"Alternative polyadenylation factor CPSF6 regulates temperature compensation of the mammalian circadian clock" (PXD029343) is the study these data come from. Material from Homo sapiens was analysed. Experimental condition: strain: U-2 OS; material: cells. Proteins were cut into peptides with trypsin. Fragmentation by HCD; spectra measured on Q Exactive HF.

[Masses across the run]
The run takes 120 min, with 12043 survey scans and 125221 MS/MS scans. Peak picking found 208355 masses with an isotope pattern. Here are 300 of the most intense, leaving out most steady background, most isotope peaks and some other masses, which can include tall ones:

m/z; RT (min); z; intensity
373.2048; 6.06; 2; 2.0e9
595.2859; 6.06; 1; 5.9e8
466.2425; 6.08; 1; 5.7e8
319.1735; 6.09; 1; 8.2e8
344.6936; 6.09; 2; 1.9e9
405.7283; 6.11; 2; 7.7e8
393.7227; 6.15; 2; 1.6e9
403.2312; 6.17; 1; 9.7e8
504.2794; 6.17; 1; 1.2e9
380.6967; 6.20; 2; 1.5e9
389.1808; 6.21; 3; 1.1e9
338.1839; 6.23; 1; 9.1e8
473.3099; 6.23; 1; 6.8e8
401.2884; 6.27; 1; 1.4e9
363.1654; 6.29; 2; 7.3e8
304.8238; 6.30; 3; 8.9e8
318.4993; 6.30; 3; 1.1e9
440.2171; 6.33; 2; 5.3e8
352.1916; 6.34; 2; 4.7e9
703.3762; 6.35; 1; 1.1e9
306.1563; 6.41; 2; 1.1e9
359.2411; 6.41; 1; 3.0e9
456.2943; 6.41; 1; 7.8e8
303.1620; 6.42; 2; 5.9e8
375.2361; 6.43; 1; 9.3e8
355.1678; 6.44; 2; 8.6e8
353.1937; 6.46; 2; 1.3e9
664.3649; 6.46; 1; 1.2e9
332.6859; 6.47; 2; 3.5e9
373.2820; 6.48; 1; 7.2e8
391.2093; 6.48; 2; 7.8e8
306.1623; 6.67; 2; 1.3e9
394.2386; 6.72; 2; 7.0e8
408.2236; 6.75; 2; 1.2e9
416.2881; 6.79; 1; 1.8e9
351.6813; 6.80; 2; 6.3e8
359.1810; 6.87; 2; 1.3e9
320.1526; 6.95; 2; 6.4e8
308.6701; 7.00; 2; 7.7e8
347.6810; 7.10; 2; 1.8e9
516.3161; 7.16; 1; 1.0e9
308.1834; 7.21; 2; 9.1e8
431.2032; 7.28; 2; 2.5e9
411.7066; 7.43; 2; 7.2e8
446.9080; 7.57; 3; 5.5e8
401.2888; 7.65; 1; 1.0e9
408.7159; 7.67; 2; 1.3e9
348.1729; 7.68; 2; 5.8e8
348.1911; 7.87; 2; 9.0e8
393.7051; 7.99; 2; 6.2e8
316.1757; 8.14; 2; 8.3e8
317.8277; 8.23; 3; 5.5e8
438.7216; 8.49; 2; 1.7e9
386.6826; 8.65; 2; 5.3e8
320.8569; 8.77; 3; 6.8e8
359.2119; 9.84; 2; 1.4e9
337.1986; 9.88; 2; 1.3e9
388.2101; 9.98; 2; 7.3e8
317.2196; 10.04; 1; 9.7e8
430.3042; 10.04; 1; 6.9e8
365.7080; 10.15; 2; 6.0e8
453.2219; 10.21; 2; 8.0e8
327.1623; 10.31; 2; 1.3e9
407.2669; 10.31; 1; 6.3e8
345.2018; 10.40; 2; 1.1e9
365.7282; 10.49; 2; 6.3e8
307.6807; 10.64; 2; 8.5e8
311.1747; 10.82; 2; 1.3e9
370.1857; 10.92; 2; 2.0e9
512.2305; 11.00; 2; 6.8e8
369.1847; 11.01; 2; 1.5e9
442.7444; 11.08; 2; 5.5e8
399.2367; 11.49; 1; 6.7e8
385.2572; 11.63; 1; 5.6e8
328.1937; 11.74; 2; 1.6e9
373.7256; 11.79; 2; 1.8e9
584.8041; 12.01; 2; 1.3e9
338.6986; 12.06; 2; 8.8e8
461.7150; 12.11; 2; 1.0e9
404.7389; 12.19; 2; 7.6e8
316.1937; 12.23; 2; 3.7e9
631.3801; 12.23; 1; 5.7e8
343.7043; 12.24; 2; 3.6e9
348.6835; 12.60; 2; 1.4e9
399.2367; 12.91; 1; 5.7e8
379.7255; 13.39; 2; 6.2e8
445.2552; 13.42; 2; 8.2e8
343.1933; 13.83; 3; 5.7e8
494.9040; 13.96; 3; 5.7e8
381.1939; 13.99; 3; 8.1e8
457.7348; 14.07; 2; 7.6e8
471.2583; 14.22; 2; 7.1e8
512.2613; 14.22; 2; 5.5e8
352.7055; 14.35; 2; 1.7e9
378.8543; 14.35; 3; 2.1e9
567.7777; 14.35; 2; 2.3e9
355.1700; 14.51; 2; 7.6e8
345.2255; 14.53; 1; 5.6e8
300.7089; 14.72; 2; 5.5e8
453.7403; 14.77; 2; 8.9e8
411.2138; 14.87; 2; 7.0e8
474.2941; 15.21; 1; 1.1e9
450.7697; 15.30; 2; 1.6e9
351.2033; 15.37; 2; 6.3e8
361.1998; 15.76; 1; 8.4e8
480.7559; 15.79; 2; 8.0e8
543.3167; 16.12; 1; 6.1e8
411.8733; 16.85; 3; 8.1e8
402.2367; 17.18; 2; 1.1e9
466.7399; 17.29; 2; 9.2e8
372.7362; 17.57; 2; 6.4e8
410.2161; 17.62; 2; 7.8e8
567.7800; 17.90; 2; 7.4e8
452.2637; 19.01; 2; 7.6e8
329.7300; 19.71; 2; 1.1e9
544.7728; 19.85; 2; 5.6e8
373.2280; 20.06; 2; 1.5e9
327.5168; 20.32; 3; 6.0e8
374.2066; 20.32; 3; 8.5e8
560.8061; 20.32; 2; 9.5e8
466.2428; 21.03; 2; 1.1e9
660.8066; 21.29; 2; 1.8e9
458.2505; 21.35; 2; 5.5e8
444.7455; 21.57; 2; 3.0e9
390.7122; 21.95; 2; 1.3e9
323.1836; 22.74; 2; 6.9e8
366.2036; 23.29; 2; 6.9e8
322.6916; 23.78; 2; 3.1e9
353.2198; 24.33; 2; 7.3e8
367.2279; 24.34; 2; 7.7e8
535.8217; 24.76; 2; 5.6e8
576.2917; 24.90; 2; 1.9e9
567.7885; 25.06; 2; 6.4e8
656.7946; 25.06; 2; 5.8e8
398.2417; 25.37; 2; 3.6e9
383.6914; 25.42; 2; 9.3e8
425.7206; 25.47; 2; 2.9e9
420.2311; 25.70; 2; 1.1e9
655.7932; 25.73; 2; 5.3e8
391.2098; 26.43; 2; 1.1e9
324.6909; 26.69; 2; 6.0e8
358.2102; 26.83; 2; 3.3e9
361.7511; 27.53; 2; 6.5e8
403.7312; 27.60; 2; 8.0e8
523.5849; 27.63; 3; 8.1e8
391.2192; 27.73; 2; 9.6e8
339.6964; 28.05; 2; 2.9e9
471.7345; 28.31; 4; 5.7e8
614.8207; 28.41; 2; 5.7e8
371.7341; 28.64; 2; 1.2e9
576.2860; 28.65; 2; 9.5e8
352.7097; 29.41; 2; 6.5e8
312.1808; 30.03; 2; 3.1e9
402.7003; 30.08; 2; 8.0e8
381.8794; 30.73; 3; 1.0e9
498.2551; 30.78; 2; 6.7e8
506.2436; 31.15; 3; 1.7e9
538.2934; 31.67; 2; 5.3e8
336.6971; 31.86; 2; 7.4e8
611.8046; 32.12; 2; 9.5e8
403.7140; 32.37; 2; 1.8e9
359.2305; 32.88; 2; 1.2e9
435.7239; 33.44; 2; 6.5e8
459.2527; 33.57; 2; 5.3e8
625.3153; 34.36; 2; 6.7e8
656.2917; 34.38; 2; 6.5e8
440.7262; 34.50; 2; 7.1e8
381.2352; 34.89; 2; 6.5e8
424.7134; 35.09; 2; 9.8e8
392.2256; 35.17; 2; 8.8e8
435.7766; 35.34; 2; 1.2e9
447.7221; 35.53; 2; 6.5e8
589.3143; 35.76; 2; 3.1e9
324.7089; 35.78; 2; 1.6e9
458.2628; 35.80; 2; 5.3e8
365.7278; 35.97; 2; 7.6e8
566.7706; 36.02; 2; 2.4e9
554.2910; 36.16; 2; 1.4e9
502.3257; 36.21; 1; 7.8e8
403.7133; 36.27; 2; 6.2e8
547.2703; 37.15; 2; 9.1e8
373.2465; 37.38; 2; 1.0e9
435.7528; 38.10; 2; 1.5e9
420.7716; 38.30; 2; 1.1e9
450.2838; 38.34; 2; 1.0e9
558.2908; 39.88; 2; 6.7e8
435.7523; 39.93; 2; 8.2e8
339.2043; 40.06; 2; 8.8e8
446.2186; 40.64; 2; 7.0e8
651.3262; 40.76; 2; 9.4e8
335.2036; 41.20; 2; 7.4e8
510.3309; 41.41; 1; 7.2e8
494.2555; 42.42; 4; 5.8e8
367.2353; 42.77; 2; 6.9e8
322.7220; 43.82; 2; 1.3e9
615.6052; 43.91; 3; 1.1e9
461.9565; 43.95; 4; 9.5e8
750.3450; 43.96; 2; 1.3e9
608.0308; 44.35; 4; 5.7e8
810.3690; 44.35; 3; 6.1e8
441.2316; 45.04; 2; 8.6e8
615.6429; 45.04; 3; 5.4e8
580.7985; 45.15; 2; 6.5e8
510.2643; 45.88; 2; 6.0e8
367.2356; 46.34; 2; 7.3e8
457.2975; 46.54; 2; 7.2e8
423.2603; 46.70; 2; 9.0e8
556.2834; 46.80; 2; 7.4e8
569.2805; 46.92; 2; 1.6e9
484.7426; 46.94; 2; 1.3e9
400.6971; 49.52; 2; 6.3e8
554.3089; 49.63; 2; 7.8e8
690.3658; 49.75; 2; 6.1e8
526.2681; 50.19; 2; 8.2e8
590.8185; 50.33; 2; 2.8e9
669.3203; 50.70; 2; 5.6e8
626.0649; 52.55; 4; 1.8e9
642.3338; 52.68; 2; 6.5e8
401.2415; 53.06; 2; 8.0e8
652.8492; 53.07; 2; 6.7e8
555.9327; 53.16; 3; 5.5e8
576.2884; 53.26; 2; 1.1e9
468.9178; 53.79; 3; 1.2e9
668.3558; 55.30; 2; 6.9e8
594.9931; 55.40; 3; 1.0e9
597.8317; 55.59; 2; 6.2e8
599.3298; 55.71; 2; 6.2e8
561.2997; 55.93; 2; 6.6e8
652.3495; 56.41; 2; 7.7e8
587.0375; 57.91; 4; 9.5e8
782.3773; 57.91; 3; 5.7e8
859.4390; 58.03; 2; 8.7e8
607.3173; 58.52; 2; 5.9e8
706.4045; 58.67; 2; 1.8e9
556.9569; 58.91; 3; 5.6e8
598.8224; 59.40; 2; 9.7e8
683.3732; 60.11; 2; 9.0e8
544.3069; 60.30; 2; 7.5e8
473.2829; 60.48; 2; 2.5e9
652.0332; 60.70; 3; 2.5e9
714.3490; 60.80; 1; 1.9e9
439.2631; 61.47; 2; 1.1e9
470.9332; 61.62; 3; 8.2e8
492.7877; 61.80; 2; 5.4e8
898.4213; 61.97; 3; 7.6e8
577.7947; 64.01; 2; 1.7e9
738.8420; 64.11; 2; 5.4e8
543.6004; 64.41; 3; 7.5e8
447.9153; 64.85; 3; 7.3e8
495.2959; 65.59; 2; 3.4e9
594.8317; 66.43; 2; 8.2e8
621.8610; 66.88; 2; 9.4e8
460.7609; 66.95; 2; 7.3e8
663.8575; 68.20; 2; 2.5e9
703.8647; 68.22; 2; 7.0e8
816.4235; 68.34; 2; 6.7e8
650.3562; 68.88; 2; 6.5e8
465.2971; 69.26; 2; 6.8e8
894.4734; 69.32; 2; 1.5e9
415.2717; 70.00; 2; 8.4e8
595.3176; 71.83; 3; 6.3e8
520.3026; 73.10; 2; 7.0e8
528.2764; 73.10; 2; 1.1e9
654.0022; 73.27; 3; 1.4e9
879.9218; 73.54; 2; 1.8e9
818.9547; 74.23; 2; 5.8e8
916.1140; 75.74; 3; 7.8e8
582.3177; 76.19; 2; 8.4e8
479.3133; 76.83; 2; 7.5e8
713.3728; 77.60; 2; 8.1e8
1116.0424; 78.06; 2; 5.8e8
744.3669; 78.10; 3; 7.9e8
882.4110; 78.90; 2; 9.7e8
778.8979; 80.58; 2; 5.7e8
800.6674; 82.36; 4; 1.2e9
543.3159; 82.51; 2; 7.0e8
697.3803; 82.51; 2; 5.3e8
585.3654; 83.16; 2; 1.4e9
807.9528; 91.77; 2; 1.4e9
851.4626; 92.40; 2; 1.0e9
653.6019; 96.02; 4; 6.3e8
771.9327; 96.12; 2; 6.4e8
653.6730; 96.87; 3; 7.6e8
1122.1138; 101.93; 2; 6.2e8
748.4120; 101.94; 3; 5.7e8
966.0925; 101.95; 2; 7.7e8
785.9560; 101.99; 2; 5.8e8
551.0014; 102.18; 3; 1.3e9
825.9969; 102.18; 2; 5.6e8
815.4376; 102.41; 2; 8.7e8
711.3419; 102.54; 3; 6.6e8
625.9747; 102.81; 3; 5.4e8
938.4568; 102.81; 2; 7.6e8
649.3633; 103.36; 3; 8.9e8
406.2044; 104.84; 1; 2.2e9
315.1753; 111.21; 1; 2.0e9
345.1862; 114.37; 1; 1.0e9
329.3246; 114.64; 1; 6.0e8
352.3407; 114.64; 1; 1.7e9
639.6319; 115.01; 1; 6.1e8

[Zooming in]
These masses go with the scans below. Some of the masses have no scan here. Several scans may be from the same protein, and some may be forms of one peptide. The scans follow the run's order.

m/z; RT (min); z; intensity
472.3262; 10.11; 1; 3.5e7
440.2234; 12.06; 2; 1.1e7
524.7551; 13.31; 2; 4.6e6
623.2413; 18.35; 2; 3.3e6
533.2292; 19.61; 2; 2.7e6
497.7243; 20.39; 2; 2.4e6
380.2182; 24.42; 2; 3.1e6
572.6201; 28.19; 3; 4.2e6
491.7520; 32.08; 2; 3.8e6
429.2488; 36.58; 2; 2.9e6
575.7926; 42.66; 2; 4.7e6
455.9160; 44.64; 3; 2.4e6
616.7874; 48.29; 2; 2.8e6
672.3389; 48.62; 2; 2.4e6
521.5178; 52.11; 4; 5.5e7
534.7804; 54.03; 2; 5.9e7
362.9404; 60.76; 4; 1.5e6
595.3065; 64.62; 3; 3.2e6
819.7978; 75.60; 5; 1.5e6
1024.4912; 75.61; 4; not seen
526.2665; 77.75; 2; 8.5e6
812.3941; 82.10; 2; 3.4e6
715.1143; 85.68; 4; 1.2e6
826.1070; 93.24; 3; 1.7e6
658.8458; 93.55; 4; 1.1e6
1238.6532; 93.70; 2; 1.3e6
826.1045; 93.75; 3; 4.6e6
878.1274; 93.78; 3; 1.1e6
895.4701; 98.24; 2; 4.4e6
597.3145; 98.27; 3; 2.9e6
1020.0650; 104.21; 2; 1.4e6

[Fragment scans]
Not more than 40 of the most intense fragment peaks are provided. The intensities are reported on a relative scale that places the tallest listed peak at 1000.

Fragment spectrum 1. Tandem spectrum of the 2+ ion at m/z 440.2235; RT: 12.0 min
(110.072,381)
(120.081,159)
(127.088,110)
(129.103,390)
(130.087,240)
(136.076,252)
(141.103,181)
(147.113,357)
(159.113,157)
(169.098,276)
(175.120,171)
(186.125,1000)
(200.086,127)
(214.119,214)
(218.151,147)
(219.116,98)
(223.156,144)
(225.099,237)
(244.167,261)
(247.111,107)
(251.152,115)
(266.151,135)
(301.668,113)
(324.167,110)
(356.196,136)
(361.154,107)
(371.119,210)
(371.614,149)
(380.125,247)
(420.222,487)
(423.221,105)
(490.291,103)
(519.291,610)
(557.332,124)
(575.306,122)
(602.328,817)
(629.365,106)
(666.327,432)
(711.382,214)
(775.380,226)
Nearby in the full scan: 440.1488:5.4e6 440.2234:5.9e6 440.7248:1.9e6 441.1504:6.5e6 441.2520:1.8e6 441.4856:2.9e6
Candidate: NVM[+15.9949]VSTGR
Conf.: 99%
Other candidates: none close
What each peak is: 186.13 -> a2; 602.33 -> y6-CH4SO; 519.29 -> y5; 420.22 -> y4; 666.33 -> y6; 214.12 -> b2; 175.12 -> y1; 361.15 -> b3

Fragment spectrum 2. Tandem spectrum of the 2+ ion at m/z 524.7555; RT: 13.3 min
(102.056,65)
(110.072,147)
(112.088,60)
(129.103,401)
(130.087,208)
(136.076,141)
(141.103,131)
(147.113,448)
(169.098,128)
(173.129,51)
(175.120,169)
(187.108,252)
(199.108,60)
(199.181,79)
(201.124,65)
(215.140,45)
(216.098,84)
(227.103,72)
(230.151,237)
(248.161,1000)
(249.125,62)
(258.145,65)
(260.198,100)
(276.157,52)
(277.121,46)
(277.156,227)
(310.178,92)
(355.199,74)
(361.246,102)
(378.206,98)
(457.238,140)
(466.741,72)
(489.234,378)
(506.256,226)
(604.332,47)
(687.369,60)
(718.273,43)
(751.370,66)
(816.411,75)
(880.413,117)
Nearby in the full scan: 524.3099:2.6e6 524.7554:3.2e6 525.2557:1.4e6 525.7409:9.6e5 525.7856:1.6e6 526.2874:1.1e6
Candidate: APEM[+15.9949]TNELK
Conf.: 99%
Other candidates: none close
What each peak is: 147.11 -> y1; 129.10 -> y1-H2O; 489.23 -> y8++; 130.09 -> y1-NH3; 457.24 -> y8-CH4SO++; 141.10 -> a2; 169.10 -> b2; 880.41 -> y7; 260.20 -> y2; 816.41 -> y7-CH4SO; 751.37 -> y6; 102.06 -> Imm-E; 687.37 -> y6-CH4SO; 604.33 -> y5; 718.27 -> internal PEM[+15.9949]TNE

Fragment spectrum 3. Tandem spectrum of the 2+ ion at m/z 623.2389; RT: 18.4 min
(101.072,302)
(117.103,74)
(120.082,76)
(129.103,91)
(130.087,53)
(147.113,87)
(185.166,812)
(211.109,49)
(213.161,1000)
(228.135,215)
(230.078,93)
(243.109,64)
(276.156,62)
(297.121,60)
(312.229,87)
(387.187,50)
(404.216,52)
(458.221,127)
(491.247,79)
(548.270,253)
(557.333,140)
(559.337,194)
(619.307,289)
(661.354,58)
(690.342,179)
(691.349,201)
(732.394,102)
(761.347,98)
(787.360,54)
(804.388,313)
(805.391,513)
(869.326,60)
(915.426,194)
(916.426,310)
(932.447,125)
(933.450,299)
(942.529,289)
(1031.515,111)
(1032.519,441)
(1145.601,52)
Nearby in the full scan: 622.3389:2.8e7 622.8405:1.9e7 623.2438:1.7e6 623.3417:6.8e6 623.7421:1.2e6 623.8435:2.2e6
Candidate: DNFDEM[+15.9949]DTSR
Conf.: 60%
Other candidates: none close
What each peak is: 230.08 -> b2; 120.08 -> Imm-F; 869.33 -> y7
Likely co-fragmented peptide: VLVQNAAGSQEK [z=2] - 147.11 -> y1; 213.16 -> b2; 276.16 -> y2; 312.23 -> b3; 404.22 -> y3; 491.25 -> y4; 548.27 -> y5; 619.31 -> y6; 690.34 -> y7; 804.39 -> y8; 932.45 -> y9; 1031.52 -> y10

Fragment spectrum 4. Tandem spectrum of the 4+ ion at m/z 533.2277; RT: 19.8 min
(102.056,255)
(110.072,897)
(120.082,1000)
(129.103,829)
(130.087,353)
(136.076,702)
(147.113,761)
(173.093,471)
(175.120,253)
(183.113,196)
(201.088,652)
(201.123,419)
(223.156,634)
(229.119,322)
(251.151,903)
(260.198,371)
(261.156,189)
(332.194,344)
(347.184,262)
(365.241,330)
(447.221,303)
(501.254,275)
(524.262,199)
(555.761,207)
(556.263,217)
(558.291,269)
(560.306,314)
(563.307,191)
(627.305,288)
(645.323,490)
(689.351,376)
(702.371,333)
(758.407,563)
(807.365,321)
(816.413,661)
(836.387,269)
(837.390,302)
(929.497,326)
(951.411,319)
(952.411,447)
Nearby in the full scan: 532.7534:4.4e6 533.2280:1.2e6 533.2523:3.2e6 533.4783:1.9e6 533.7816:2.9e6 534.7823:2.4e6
Candidate: M[+15.9949]EIDDGTSAWGDPSNYNNK
Conf.: 60%
Other candidates: none close
What each peak is: 129.10 -> y1-H2O; 147.11 -> y1; 136.08 -> Imm-Y; 130.09 -> y1-NH3; 951.41 -> y8; 836.39 -> y7; 102.06 -> Imm-E; 261.16 -> y2
Likely co-fragmented peptide: HLNPDTELK [z=2] - 251.15 -> b2; 260.20 -> y2; 702.37 -> y6; 807.37 -> b7; 816.41 -> y7; 929.50 -> y8

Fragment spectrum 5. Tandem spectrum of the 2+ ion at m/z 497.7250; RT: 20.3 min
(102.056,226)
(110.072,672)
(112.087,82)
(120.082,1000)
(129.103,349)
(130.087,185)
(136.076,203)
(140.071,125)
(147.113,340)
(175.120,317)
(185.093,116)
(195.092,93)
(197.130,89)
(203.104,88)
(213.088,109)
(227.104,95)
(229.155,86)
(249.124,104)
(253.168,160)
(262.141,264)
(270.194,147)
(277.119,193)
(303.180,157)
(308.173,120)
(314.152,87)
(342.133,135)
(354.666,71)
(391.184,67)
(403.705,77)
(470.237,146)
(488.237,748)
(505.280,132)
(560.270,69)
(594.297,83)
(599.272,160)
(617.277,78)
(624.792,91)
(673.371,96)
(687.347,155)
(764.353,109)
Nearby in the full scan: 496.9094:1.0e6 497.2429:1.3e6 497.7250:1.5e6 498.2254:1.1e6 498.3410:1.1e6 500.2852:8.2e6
Candidate: ETFEPEDK
Conf.: 99%
Other candidates: none close
What each peak is: 120.08 -> Imm-F; 488.24 -> y4; 129.10 -> y1-H2O; 147.11 -> y1; 262.14 -> y2; 102.06 -> a1; 277.12 -> internal FE; 130.09 -> y1-NH3; 599.27 -> y5-H2O; 342.13 -> internal PED; 764.35 -> y6; 213.09 -> b2-H2O; 249.12 -> internal TF; 227.10 -> internal EP; 203.10 -> a2; 617.28 -> y5; 391.18 -> y3

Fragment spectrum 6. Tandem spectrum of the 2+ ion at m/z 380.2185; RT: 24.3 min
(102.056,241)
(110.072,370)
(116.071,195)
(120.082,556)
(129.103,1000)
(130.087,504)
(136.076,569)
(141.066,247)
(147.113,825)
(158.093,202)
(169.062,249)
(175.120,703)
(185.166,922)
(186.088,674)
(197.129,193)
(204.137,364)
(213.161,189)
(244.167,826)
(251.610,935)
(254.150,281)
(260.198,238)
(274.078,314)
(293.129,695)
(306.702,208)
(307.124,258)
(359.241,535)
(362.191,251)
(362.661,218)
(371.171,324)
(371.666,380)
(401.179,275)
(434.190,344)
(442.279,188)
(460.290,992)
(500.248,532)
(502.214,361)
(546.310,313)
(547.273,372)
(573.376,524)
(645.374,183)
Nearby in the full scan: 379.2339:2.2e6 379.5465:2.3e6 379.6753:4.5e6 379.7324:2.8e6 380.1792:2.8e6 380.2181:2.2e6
Candidate: LVIN[+0.9840]DGK
Conf.: 90%
Other candidates: none close
What each peak is: 129.10 -> y1-H2O; 185.17 -> a2; 147.11 -> y1; 130.09 -> y1-NH3; 547.27 -> y5; 204.14 -> y2; 434.19 -> y4; 213.16 -> b2

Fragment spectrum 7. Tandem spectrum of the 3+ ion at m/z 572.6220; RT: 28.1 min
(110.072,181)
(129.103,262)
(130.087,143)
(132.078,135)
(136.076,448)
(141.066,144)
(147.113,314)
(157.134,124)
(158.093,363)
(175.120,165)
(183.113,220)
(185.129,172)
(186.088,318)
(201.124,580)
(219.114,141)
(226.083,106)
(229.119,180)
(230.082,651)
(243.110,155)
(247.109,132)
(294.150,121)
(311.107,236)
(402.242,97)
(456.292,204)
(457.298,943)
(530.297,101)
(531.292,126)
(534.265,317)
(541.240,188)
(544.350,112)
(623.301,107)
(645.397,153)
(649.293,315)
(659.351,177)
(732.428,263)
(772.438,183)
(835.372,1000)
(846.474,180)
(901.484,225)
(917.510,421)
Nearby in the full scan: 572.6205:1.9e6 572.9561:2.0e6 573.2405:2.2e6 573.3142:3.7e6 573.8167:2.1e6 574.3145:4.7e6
Candidate: NAVSVHSNLNSEAVM[+15.9949]K
Conf.: 90%
Other candidates: none close
What each peak is: 158.09 -> a2; 186.09 -> b2; 147.11 -> y1; 129.10 -> y1-H2O; 110.07 -> Imm-H; 130.09 -> y1-NH3; 294.15 -> y2; 623.30 -> y11++

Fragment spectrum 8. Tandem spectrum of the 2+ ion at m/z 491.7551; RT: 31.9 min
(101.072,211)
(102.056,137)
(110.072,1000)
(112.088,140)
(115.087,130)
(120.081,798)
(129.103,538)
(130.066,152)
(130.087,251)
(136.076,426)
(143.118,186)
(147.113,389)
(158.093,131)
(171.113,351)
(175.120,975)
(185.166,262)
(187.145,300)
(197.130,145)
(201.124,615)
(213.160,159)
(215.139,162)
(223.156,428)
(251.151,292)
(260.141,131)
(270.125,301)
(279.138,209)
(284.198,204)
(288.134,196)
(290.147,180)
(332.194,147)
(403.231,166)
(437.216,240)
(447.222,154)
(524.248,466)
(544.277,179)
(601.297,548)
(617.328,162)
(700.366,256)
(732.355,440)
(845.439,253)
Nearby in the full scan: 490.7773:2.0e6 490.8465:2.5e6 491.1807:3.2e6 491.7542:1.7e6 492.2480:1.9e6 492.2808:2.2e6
Candidate: HLDVDLDR
Conf.: 99%
Other candidates: none close
What each peak is: 110.07 -> Imm-H; 175.12 -> y1; 732.36 -> y6; 223.16 -> a2; 251.15 -> b2; 845.44 -> y7; 290.15 -> y2; 403.23 -> y3; 617.33 -> y5; 112.09 -> Imm-R-NH3; 158.09 -> y1-NH3

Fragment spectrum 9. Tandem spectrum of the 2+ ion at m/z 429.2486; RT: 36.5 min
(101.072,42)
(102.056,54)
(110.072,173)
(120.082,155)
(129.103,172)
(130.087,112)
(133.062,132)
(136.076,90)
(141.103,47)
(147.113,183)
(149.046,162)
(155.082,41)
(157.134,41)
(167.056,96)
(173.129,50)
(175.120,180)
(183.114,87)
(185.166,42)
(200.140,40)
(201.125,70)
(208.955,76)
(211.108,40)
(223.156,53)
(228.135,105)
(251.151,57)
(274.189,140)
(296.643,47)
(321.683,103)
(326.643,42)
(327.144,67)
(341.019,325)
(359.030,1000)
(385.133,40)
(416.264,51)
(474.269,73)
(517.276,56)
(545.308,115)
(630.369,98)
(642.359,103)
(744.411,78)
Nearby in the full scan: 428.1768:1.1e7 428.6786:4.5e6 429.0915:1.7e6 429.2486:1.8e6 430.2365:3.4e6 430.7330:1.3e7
Candidate: LNIQDVR
Conf.: 60%
Other candidates: NLQDLVR (confidence 25%); QVNELVR (confidence 10%)
The fragments do not clearly separate these candidates.
What each peak is, assuming the first: 175.12 -> y1; 274.19 -> y2; 228.14 -> b2; 744.41 -> y6; 517.28 -> y4; 101.07 -> Imm-Q; 200.14 -> a2; 211.11 -> b2-NH3

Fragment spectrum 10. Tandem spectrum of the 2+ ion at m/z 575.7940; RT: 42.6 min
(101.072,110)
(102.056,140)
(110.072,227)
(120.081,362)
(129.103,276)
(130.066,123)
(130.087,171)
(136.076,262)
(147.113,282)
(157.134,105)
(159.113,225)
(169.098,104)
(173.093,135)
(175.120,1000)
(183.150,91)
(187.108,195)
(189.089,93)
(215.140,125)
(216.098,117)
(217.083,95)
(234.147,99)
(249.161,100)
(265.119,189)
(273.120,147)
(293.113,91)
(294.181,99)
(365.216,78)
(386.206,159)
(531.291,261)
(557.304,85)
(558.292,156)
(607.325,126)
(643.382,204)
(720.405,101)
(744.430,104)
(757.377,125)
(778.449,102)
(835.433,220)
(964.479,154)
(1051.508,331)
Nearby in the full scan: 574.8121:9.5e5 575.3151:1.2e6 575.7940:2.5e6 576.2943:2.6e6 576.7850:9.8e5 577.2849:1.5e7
Candidate: VSEDLNQAFK
Conf.: 99%
Other candidates: none close
What each peak is: 120.08 -> Imm-F; 1051.51 -> y9; 147.11 -> y1; 129.10 -> y1-H2O; 159.11 -> a2; 835.43 -> y7; 187.11 -> b2; 130.09 -> y1-NH3; 964.48 -> y8; 102.06 -> Imm-E; 607.33 -> y5; 101.07 -> Imm-Q; 169.10 -> b2-H2O; 720.41 -> y6; 294.18 -> y2; 365.22 -> y3

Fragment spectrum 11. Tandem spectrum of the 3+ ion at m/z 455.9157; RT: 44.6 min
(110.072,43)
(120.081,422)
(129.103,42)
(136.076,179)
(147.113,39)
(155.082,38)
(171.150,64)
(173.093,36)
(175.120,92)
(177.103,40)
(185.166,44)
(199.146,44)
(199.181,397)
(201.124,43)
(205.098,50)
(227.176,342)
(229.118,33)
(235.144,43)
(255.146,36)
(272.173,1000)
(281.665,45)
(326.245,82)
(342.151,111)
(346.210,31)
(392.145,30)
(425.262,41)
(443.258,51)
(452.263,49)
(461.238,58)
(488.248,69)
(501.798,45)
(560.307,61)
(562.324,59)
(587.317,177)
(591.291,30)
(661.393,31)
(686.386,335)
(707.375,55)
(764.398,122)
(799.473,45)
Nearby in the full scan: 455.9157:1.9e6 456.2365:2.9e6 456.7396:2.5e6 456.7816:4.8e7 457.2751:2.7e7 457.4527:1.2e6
Candidate: EAYVELVHHIR
Conf.: 99%
Other candidates: none close
What each peak is: 136.08 -> Imm-Y; 175.12 -> y1; 562.32 -> y4; 443.26 -> y7-H2O++; 452.26 -> y7++; 501.80 -> y8++; 281.67 -> y4++; 110.07 -> Imm-H; 425.26 -> y3; 173.09 -> a2; 661.39 -> y5
Likely co-fragmented peptide: FGFVDAQK [z=2] - 147.11 -> y1; 205.10 -> b2; 346.21 -> y3; 461.24 -> y4; 560.31 -> y5; 707.38 -> y6; 764.40 -> y7

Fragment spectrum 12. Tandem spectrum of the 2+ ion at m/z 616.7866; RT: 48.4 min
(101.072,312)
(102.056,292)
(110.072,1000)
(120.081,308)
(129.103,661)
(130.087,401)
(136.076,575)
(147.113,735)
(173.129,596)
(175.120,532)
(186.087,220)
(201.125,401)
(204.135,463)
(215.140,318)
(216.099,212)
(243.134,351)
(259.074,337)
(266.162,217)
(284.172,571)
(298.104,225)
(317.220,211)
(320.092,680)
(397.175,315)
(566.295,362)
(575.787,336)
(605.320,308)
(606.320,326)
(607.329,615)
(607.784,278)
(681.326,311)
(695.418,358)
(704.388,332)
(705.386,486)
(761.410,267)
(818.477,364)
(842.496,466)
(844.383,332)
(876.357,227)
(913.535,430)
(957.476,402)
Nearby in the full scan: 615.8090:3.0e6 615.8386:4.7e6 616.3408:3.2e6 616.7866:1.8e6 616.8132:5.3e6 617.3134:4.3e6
Candidate: QM[+15.9949]LYDYVER
Conf.: 99%
Other candidates: none close
What each peak is: 136.08 -> Imm-Y; 175.12 -> y1; 957.48 -> y7; 566.30 -> y4; 259.07 -> b2-NH3; 844.38 -> y6; 101.07 -> a1; 681.33 -> y5; 102.06 -> Imm-E; 607.78 -> precursor-H2O++

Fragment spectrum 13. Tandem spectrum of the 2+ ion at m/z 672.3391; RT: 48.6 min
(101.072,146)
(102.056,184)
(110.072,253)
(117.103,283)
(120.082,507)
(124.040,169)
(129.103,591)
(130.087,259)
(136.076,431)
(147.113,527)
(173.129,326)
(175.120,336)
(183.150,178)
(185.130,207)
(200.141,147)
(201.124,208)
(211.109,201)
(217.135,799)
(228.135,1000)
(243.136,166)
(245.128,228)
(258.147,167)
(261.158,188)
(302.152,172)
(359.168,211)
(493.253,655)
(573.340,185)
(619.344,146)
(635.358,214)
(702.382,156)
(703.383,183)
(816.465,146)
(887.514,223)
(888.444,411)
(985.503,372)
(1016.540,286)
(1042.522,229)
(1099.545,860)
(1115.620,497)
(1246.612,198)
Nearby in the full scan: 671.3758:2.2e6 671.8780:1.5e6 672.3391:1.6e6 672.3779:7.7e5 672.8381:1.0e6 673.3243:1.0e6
Candidate: PFGGPPGDELTTR
Conf.: 99%
Other candidates: none close
What each peak is: 1099.55 -> y11; 217.14 -> a2; 493.25 -> y9++; 120.08 -> Imm-F; 888.44 -> y8; 985.50 -> y9; 175.12 -> y1; 1042.52 -> y10; 245.13 -> b2; 1246.61 -> y12; 102.06 -> Imm-E; 302.15 -> b3; 243.14 -> internal EL; 619.34 -> y5

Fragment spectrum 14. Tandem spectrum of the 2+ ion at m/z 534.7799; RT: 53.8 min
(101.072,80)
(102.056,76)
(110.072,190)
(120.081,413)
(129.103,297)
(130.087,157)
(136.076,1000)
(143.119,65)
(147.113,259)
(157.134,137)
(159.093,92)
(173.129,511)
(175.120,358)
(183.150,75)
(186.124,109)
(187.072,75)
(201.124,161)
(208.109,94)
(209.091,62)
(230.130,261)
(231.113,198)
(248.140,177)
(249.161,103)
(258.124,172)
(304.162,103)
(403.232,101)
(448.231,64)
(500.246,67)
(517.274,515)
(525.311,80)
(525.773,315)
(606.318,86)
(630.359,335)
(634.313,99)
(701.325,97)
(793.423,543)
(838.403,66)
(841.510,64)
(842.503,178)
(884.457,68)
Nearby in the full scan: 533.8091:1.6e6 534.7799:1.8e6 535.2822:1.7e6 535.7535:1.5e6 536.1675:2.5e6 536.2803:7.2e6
Candidate: QFYINVER
Conf.: 99%
Other candidates: none close
What each peak is: 136.08 -> Imm-Y; 793.42 -> y6; 517.27 -> y4; 120.08 -> Imm-F; 175.12 -> y1; 630.36 -> y5; 525.77 -> precursor-H2O++; 248.14 -> a2; 258.12 -> b2-H2O; 304.16 -> y2; 403.23 -> y3; 101.07 -> a1; 102.06 -> Imm-E; 500.25 -> y4-NH3

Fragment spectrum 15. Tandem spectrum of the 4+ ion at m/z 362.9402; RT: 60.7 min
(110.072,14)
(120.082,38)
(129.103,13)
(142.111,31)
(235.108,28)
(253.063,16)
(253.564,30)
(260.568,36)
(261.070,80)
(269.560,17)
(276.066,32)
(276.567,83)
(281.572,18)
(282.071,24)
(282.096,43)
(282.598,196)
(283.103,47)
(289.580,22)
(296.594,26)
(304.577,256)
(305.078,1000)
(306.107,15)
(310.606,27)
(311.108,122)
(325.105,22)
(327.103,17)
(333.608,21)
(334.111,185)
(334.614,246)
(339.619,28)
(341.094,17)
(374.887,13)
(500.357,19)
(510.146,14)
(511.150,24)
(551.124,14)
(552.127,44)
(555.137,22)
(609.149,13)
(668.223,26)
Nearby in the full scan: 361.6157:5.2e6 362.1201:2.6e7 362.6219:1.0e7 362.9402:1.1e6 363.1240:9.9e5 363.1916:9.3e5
Candidate: DFLRPFEHIM[+15.9949]K
Conf.: 60%
Other candidates: none close
What each peak is: 120.08 -> Imm-F; 235.11 -> a2; 110.07 -> Imm-H; 129.10 -> y1-H2O

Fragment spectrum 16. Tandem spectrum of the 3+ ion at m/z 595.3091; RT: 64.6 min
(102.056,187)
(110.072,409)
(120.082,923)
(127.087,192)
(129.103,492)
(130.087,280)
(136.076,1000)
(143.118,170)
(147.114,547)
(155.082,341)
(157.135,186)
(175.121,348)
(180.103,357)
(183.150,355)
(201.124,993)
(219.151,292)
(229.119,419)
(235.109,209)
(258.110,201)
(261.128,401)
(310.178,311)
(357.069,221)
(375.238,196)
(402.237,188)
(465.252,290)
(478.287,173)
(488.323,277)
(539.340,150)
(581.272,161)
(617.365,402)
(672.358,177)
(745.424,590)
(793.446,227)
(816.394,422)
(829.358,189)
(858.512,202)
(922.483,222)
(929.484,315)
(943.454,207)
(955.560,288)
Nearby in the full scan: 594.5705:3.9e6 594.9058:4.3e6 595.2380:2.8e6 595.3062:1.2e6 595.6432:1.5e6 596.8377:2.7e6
Candidate: SGHELGM[+15.9949]TPLQELSLR
Conf.: 99%
Other candidates: none close
What each peak is: 745.42 -> y6; 110.07 -> Imm-H; 617.37 -> y5; 175.12 -> y1; 955.56 -> y8; 488.32 -> y4; 858.51 -> y7; 375.24 -> y3; 829.36 -> b8; 102.06 -> Imm-E; 478.29 -> y8++; 581.27 -> b6

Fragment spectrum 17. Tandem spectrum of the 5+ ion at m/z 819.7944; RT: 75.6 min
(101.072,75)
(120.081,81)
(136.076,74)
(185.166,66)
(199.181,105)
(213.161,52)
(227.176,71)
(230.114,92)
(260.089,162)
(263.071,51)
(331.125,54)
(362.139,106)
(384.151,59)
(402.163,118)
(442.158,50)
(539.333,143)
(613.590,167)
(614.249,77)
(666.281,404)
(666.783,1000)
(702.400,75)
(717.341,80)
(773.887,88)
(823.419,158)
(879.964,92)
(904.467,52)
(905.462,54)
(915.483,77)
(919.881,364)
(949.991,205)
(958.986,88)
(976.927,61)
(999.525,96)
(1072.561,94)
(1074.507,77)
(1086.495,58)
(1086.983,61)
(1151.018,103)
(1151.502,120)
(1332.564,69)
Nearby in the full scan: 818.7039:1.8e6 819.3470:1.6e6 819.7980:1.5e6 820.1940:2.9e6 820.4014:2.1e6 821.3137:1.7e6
Candidate: LVLGTHTSDEQN[+0.9840]HLVIASVQLPNDDAQFDASHYDSEK
Conf.: 65%
Other candidates: LVLGTHTSDEQ[+0.9840]NHLVIASVQLPNDDAQFDASHYDSEK (confidence 10%)
Positional isomers that this scan does not fully resolve.
What each peak is, assuming the first: 919.88 -> y16++; 949.99 -> b18-H2O++; 613.59 -> y16+++; 823.42 -> b15++; 999.53 -> b19-H2O++; 1072.56 -> b20++; 879.96 -> b16++; 958.99 -> b18++; 773.89 -> b14++; 120.08 -> Imm-F; 717.34 -> b13++; 915.48 -> b17++; 101.07 -> Imm-Q; 136.08 -> Imm-Y; 185.17 -> a2; 213.16 -> b2; 442.16 -> internal PNDD

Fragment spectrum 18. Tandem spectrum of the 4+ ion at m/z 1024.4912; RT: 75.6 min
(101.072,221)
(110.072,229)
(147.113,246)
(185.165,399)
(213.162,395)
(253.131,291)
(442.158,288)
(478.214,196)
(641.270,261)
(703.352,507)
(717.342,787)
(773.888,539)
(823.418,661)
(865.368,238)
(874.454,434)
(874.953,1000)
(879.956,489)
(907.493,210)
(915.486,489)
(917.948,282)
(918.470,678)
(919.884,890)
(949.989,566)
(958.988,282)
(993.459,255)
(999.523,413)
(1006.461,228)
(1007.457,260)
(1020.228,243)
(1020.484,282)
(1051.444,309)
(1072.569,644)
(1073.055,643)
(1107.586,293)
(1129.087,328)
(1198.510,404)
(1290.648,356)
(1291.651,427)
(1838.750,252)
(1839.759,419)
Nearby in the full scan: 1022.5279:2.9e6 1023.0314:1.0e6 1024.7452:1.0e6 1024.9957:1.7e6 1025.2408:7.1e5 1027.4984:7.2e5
Candidate: LVLGTHTSDEQN[+0.9840]HLVIASVQLPNDDAQFDASHYDSEK
Conf.: 70%
Other candidates: LVLGTHTSDEQ[+0.9840]NHLVIASVQLPNDDAQFDASHYDSEK (confidence 15%)
Positional isomers that this scan does not fully resolve.
What each peak is, assuming the first: 919.88 -> y16++; 717.34 -> b13++; 823.42 -> b15++; 1072.57 -> b20++; 949.99 -> b18-H2O++; 773.89 -> b14++; 915.49 -> b17++; 879.96 -> b16++; 1839.76 -> y16 isotope; 999.52 -> b19-H2O++; 1198.51 -> y10; 185.17 -> a2; 213.16 -> b2; 1129.09 -> b21++; 1051.44 -> y9; 442.16 -> internal PNDD; 1020.48 -> precursor-NH3++++ isotope; 958.99 -> b18++; 641.27 -> y5; 1838.75 -> y16; 147.11 -> y1; 1020.23 -> precursor-NH3++++; 865.37 -> y7; 110.07 -> Imm-H; 101.07 -> Imm-Q; 478.21 -> y4

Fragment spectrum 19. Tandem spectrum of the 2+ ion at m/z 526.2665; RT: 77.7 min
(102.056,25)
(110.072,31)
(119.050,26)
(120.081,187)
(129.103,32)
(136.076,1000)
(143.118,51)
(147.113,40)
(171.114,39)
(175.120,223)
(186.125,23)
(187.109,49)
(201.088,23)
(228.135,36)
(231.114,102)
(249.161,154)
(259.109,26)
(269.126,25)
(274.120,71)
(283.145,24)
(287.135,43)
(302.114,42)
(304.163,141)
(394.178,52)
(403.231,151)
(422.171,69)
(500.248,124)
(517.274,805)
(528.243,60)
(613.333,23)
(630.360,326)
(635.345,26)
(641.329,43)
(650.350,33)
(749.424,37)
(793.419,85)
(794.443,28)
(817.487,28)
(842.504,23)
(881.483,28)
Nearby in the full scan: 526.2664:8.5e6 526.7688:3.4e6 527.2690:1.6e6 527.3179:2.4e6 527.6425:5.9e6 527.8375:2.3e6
Against scan 14, this peptide measures about 17.03 Da lighter. Shared peaks include that scan's y1, y2, y3, y4, y5 and y6.
Candidate: [-17.0265]-QFYINVER
Conf.: 99%
Other candidates: none close
What each peak is: 136.08 -> Imm-Y; 517.27 -> y4; 630.36 -> y5; 175.12 -> y1; 120.08 -> Imm-F; 403.23 -> y3; 304.16 -> y2; 500.25 -> y4-NH3; 231.11 -> a2; 793.42 -> y6; 422.17 -> b3; 394.18 -> a3; 287.14 -> y2-NH3; 228.14 -> internal IN; 259.11 -> b2; 102.06 -> Imm-E; 613.33 -> y5-NH3

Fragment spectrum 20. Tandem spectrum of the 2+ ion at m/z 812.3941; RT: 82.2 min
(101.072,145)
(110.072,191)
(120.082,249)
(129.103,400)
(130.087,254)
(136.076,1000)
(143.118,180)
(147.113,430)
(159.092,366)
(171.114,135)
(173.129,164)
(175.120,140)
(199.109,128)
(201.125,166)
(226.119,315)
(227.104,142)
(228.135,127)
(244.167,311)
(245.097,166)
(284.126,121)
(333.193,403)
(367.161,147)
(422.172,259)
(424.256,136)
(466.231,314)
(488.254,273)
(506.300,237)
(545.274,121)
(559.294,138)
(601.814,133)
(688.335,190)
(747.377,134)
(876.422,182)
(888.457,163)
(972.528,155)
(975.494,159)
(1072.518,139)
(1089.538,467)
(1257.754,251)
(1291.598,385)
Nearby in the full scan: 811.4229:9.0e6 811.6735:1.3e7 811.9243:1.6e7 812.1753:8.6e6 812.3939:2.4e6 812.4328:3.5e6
Against scan 19, the neutral mass is about 572.26 Da heavier. Recurring here: that scan's b3. Moved by the same mass: scan 19's y1 to 747.38 (y5 here), y2 to 876.42 (y6 here), y3 to 975.49 (y7 here), y4 to 1089.54 (y8 here).
Candidate: [-17.0265]-QFYINVEREEWK
Conf.: 99%
Other candidates: none close
What each peak is: 136.08 -> Imm-Y; 1089.54 -> y8; 147.11 -> y1; 333.19 -> y2; 129.10 -> y1-H2O; 1291.60 -> b10; 159.09 -> Imm-W; 488.25 -> y7++; 422.17 -> b3; 130.09 -> y1-NH3; 120.08 -> Imm-F; 876.42 -> y6; 975.49 -> y7; 101.07 -> Imm-Q; 1072.52 -> y8-NH3; 747.38 -> y5; 601.81 -> y9++; 228.14 -> internal IN; 545.27 -> y8++
Likely co-fragmented peptide: KYTLPPGVDPTQVSSSLSPEGTLTVEAPM[+15.9949]PK [z=4] - 244.17 -> y2; 506.30 -> b4; 559.29 -> y5; 688.34 -> y6; 888.46 -> y8

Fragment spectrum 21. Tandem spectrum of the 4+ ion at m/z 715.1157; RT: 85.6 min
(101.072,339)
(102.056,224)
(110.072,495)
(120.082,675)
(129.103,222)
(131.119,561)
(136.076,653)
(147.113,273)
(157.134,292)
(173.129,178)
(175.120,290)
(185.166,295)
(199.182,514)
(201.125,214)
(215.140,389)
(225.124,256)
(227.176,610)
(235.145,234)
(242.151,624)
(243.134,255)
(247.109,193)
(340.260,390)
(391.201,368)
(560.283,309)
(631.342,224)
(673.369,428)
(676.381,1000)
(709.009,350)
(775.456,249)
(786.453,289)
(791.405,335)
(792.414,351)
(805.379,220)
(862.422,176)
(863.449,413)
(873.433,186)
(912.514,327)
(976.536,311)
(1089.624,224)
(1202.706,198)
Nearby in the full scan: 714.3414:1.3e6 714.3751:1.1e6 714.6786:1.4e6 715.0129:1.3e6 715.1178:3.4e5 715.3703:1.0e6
Candidate: LQPFHSTELEDDAIYSVHVPAGLYR
Conf.: 90%
Other candidates: none close
What each peak is: 676.38 -> y6; 120.08 -> Imm-F; 136.08 -> Imm-Y; 242.15 -> b2; 110.07 -> Imm-H; 101.07 -> Imm-Q; 912.51 -> y8; 175.12 -> y1; 225.12 -> b2-NH3; 775.46 -> y7; 102.06 -> Imm-E; 631.34 -> y11++
Likely co-fragmented peptide: YVQLPADEVDTQLLQDAAR [z=3] - 391.20 -> b3; 560.28 -> y5; 673.37 -> y6; 786.45 -> y7

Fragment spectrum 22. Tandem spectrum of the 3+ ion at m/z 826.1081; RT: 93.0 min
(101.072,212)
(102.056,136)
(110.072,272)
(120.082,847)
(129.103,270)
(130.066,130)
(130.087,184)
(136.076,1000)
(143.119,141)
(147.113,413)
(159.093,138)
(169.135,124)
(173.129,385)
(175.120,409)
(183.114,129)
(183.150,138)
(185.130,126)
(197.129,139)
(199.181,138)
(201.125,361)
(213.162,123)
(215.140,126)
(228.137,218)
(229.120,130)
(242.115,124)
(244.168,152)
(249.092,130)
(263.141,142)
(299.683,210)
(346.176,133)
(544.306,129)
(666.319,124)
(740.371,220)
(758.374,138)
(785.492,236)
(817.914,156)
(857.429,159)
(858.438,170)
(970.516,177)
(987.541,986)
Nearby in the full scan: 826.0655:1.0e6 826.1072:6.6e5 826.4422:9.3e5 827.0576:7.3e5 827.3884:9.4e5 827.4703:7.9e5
Candidate: LN[+0.9840]SNTQVVLLSATM[+15.9949]PSDVLEVTK
Conf.: 35%
Other candidates: LNSN[+0.9840]TQVVLLSATM[+15.9949]PSDVLEVTK (confidence 25%)
Positional isomers that this scan does not fully resolve.
What each peak is, assuming the first: 987.54 -> y9; 147.11 -> y1; 201.13 -> a2; 129.10 -> y1-H2O; 740.37 -> b7-H2O; 101.07 -> Imm-Q; 130.09 -> y1-NH3; 970.52 -> b9; 858.44 -> b8 isotope; 857.43 -> b8; 758.37 -> b7; 102.06 -> Imm-E; 229.12 -> b2

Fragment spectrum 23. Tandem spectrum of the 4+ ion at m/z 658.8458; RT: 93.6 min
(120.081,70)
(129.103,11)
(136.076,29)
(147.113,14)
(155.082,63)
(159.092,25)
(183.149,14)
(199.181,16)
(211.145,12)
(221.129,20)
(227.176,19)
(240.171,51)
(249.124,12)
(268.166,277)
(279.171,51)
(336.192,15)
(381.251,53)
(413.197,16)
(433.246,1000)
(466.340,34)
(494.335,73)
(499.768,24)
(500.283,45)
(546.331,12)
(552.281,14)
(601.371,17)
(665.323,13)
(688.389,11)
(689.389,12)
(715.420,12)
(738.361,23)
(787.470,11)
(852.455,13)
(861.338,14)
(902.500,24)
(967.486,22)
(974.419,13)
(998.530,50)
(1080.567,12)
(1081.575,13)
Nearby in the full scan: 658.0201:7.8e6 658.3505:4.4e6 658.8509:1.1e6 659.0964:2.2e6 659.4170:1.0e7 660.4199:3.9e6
Candidate: THALEWPSLTAQWLPDVTRPEGK
Conf.: 60%
Other candidates: none close
What each peak is: 998.53 -> y9; 159.09 -> Imm-W; 499.77 -> y9++; 738.36 -> b6; 147.11 -> y1; 552.28 -> b5; 129.10 -> y1-H2O

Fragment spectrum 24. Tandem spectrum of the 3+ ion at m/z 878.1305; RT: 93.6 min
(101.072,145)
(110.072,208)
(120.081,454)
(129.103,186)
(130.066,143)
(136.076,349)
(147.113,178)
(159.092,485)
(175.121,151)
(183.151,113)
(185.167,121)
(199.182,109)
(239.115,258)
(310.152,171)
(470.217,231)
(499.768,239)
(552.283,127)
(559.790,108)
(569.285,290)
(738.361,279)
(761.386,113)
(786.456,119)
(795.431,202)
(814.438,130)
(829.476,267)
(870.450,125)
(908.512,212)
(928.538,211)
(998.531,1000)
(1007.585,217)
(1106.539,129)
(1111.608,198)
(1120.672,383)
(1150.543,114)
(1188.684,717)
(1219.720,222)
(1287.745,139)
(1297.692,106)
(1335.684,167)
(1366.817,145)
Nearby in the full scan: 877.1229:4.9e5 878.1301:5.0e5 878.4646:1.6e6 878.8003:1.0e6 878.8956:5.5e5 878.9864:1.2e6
Candidate: THALEWPSLTAQWLPDVTRPEGK
Conf.: 90%
Other candidates: none close
What each peak is: 998.53 -> y9; 159.09 -> Imm-W; 738.36 -> b6; 239.12 -> b2; 499.77 -> y9++; 110.07 -> Imm-H; 1111.61 -> y10; 129.10 -> y1-H2O; 147.11 -> y1; 310.15 -> b3; 1335.68 -> b12; 101.07 -> Imm-Q; 552.28 -> b5; 786.46 -> y7; 761.39 -> b13++; 559.79 -> b10-H2O++; 1297.69 -> y11

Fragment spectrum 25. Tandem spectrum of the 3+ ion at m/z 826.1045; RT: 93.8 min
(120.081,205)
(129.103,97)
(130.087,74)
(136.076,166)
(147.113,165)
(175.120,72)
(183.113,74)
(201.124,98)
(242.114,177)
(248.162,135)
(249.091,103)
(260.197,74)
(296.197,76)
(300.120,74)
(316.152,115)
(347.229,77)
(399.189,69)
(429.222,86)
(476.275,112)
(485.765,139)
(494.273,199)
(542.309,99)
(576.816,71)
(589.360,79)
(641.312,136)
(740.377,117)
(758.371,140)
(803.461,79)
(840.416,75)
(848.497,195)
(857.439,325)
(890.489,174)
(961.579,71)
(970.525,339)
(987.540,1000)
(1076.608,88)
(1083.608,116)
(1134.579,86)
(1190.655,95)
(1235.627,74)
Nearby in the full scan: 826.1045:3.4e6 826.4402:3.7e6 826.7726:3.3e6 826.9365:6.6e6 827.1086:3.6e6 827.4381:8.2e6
Candidate: LN[+0.9840]SNTQVVLLSATM[+15.9949]PSDVLEVTK
Conf.: 85%
Other candidates: LNSN[+0.9840]TQVVLLSATM[+15.9949]PSDVLEVTK (confidence 5%)
Positional isomers that this scan does not fully resolve.
What each peak is, assuming the first: 987.54 -> y9; 970.53 -> b9; 857.44 -> b8; 494.27 -> y9++; 890.49 -> y8; 147.11 -> y1; 758.37 -> b7; 485.77 -> y9-NH3++; 248.16 -> y2; 1083.61 -> b10; 316.15 -> b3; 476.28 -> y4; 249.09 -> internal TM[+15.9949]; 201.12 -> a2; 129.10 -> y1-H2O; 1134.58 -> y10; 803.46 -> y7; 589.36 -> y5; 347.23 -> y3; 840.42 -> b8-NH3; 300.12 -> internal PSD; 130.09 -> y1-NH3; 1235.63 -> y11; 399.19 -> internal PSDV

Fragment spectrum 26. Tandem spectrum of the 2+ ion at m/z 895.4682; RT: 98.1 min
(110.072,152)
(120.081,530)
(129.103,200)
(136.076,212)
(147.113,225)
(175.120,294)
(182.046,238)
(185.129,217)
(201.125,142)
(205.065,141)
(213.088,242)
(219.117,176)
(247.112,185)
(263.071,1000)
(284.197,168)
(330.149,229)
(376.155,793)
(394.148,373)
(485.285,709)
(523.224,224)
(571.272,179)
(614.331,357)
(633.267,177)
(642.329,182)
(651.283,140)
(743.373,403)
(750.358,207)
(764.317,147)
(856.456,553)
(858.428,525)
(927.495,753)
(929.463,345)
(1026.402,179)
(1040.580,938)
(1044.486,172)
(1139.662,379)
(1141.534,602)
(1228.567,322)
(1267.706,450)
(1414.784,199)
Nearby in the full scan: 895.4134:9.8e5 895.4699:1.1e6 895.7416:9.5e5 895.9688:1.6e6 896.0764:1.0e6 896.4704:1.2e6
Candidate: DM[+15.9949]LFQVLALEEPNVR
Conf.: 99%
Other candidates: none close
What each peak is: 263.07 -> b2; 1040.58 -> y9; 376.16 -> b3; 927.50 -> y8; 485.29 -> y4; 856.46 -> y7; 120.08 -> Imm-F; 1267.71 -> y11; 743.37 -> y6; 614.33 -> y5; 175.12 -> y1; 523.22 -> b4; 185.13 -> internal LA; 750.36 -> b6; 1414.78 -> y12; 633.27 -> b5-H2O; 284.20 -> internal VLA; 651.28 -> b5

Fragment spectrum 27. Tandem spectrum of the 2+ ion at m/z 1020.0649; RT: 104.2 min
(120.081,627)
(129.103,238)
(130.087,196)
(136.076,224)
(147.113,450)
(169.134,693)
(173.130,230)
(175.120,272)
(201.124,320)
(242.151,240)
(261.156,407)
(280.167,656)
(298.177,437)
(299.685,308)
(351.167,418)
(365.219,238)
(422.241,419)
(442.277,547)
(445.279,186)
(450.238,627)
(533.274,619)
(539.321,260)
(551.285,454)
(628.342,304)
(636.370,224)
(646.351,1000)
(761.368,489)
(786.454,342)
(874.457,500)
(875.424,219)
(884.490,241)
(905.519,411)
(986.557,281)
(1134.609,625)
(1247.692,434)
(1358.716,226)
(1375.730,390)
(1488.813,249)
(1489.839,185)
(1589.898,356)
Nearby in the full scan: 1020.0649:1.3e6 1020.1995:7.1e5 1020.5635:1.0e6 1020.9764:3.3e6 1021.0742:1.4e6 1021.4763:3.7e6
Candidate: [-17.0265]-QAAPVTLQLLFLDGEEALK
Conf.: 99%
Other candidates: none close
What each peak is: 646.35 -> y6; 280.17 -> internal PVT-H2O; 120.08 -> Imm-F; 450.24 -> b5; 1134.61 -> y10; 533.27 -> b6-H2O; 874.46 -> y8; 761.37 -> y7; 551.29 -> b6; 147.11 -> y1; 298.18 -> internal PVT; 1247.69 -> y11; 422.24 -> a5; 351.17 -> b4; 905.52 -> b9; 1375.73 -> y12; 1589.90 -> y14; 201.12 -> internal VT; 628.34 -> y6-H2O; 539.32 -> internal PVTLQ; 1488.81 -> y13; 884.49 -> y16-H2O++; 242.15 -> internal LQ; 129.10 -> y1-H2O; 173.13 -> internal VT-CO; 1358.72 -> y12-NH3; 130.09 -> y1-NH3

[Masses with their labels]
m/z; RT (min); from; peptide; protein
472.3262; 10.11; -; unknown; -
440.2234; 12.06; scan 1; NVM[+15.9949]VSTGR; TUBG1 (or a close relative)
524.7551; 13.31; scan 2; APEM[+15.9949]TNELK; DNTTIP2
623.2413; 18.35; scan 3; DNFDEM[+15.9949]DTSR (uncertain); TUBG1, if the peptide is right
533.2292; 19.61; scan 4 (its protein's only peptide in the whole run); M[+15.9949]EIDDGTSAWGDPSNYNNK (uncertain); TNRC6C, if the peptide is right (rests on one peptide)
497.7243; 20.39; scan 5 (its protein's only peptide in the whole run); ETFEPEDK; POLR1G (rests on one peptide)
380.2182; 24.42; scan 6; LVIN[+0.9840]DGK; HINT2
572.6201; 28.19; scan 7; NAVSVHSNLNSEAVM[+15.9949]K; DNTTIP2
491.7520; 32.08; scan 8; HLDVDLDR; ARFGEF2
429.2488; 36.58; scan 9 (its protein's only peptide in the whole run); LNIQDVR (uncertain); WDR89, if the peptide is right (rests on one peptide)
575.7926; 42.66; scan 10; VSEDLNQAFK; CUL5
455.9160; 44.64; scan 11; EAYVELVHHIR; CDK5RAP1
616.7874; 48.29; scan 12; QM[+15.9949]LYDYVER; POLD3
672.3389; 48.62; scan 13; PFGGPPGDELTTR; GIT1
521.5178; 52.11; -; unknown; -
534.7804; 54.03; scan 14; QFYINVER; EIF4A1 (or a close relative)
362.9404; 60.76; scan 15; DFLRPFEHIM[+15.9949]K (uncertain); ARFGEF2 (or a close relative), if the peptide is right
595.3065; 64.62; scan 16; SGHELGM[+15.9949]TPLQELSLR; ARFGEF2
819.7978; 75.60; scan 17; LVLGTHTSDEQN[+0.9840]HLVIASVQLPNDDAQFDASHYDSEK (uncertain); RBBP4, if the peptide is right
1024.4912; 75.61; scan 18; LVLGTHTSDEQN[+0.9840]HLVIASVQLPNDDAQFDASHYDSEK (site uncertain); RBBP4
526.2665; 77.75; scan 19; [-17.0265]-QFYINVER; EIF4A1 (or a close relative)
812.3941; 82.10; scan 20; [-17.0265]-QFYINVEREEWK; EIF4A1 (or a close relative)
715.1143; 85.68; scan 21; LQPFHSTELEDDAIYSVHVPAGLYR; GIT1
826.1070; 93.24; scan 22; LN[+0.9840]SNTQVVLLSATM[+15.9949]PSDVLEVTK (only a guess); EIF4A1, if the peptide is right
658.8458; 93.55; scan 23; THALEWPSLTAQWLPDVTRPEGK (uncertain); RBBP4, if the peptide is right
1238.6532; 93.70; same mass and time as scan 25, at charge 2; LN[+0.9840]SNTQVVLLSATM[+15.9949]PSDVLEVTK (site uncertain); EIF4A1
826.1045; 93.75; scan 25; LN[+0.9840]SNTQVVLLSATM[+15.9949]PSDVLEVTK (site uncertain); EIF4A1
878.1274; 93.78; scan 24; THALEWPSLTAQWLPDVTRPEGK; RBBP4
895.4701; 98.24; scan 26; DM[+15.9949]LFQVLALEEPNVR; SPR
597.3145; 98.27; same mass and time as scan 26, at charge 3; DM[+15.9949]LFQVLALEEPNVR; SPR
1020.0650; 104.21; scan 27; [-17.0265]-QAAPVTLQLLFLDGEEALK; QPCTL

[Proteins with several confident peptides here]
- Scans 2 and 7: 2 peptides of Deoxynucleotidyltransferase terminal-interacting protein 2 (DNTTIP2, Q5QJE6). These scans cover residues 346-361 and 650-658 of its 756 residues.
- Scans 8 and 16: 2 peptides of Brefeldin A-inhibited guanine nucleotide-exchange protein 2 (ARFGEF2, Q9Y6D5). These scans cover residues 545-560 and 1502-1509 of its 1785 residues. Scan 15 may belong here too.
- Scans 13 and 21: 2 peptides of ARF GTPase-activating protein GIT1 (GIT1, Q9Y2X7). These scans cover residues 518-555 of its 761 residues.
- Scans 14, 19, 20 and 25: 3 peptides of Eukaryotic initiation factor 4A-I (EIF4A1, P60842). These scans cover residues 203-225 and 248-259 of its 406 residues. 2 of the peptides could also come from a close relative. Scan 22 may belong here too.
- Scans 18 and 24: 2 peptides of Histone-binding protein RBBP4 (RBBP4, Q09028). These scans cover residues 37-59 and 66-102 of its 425 residues. Scans 17 and 23 may belong here too.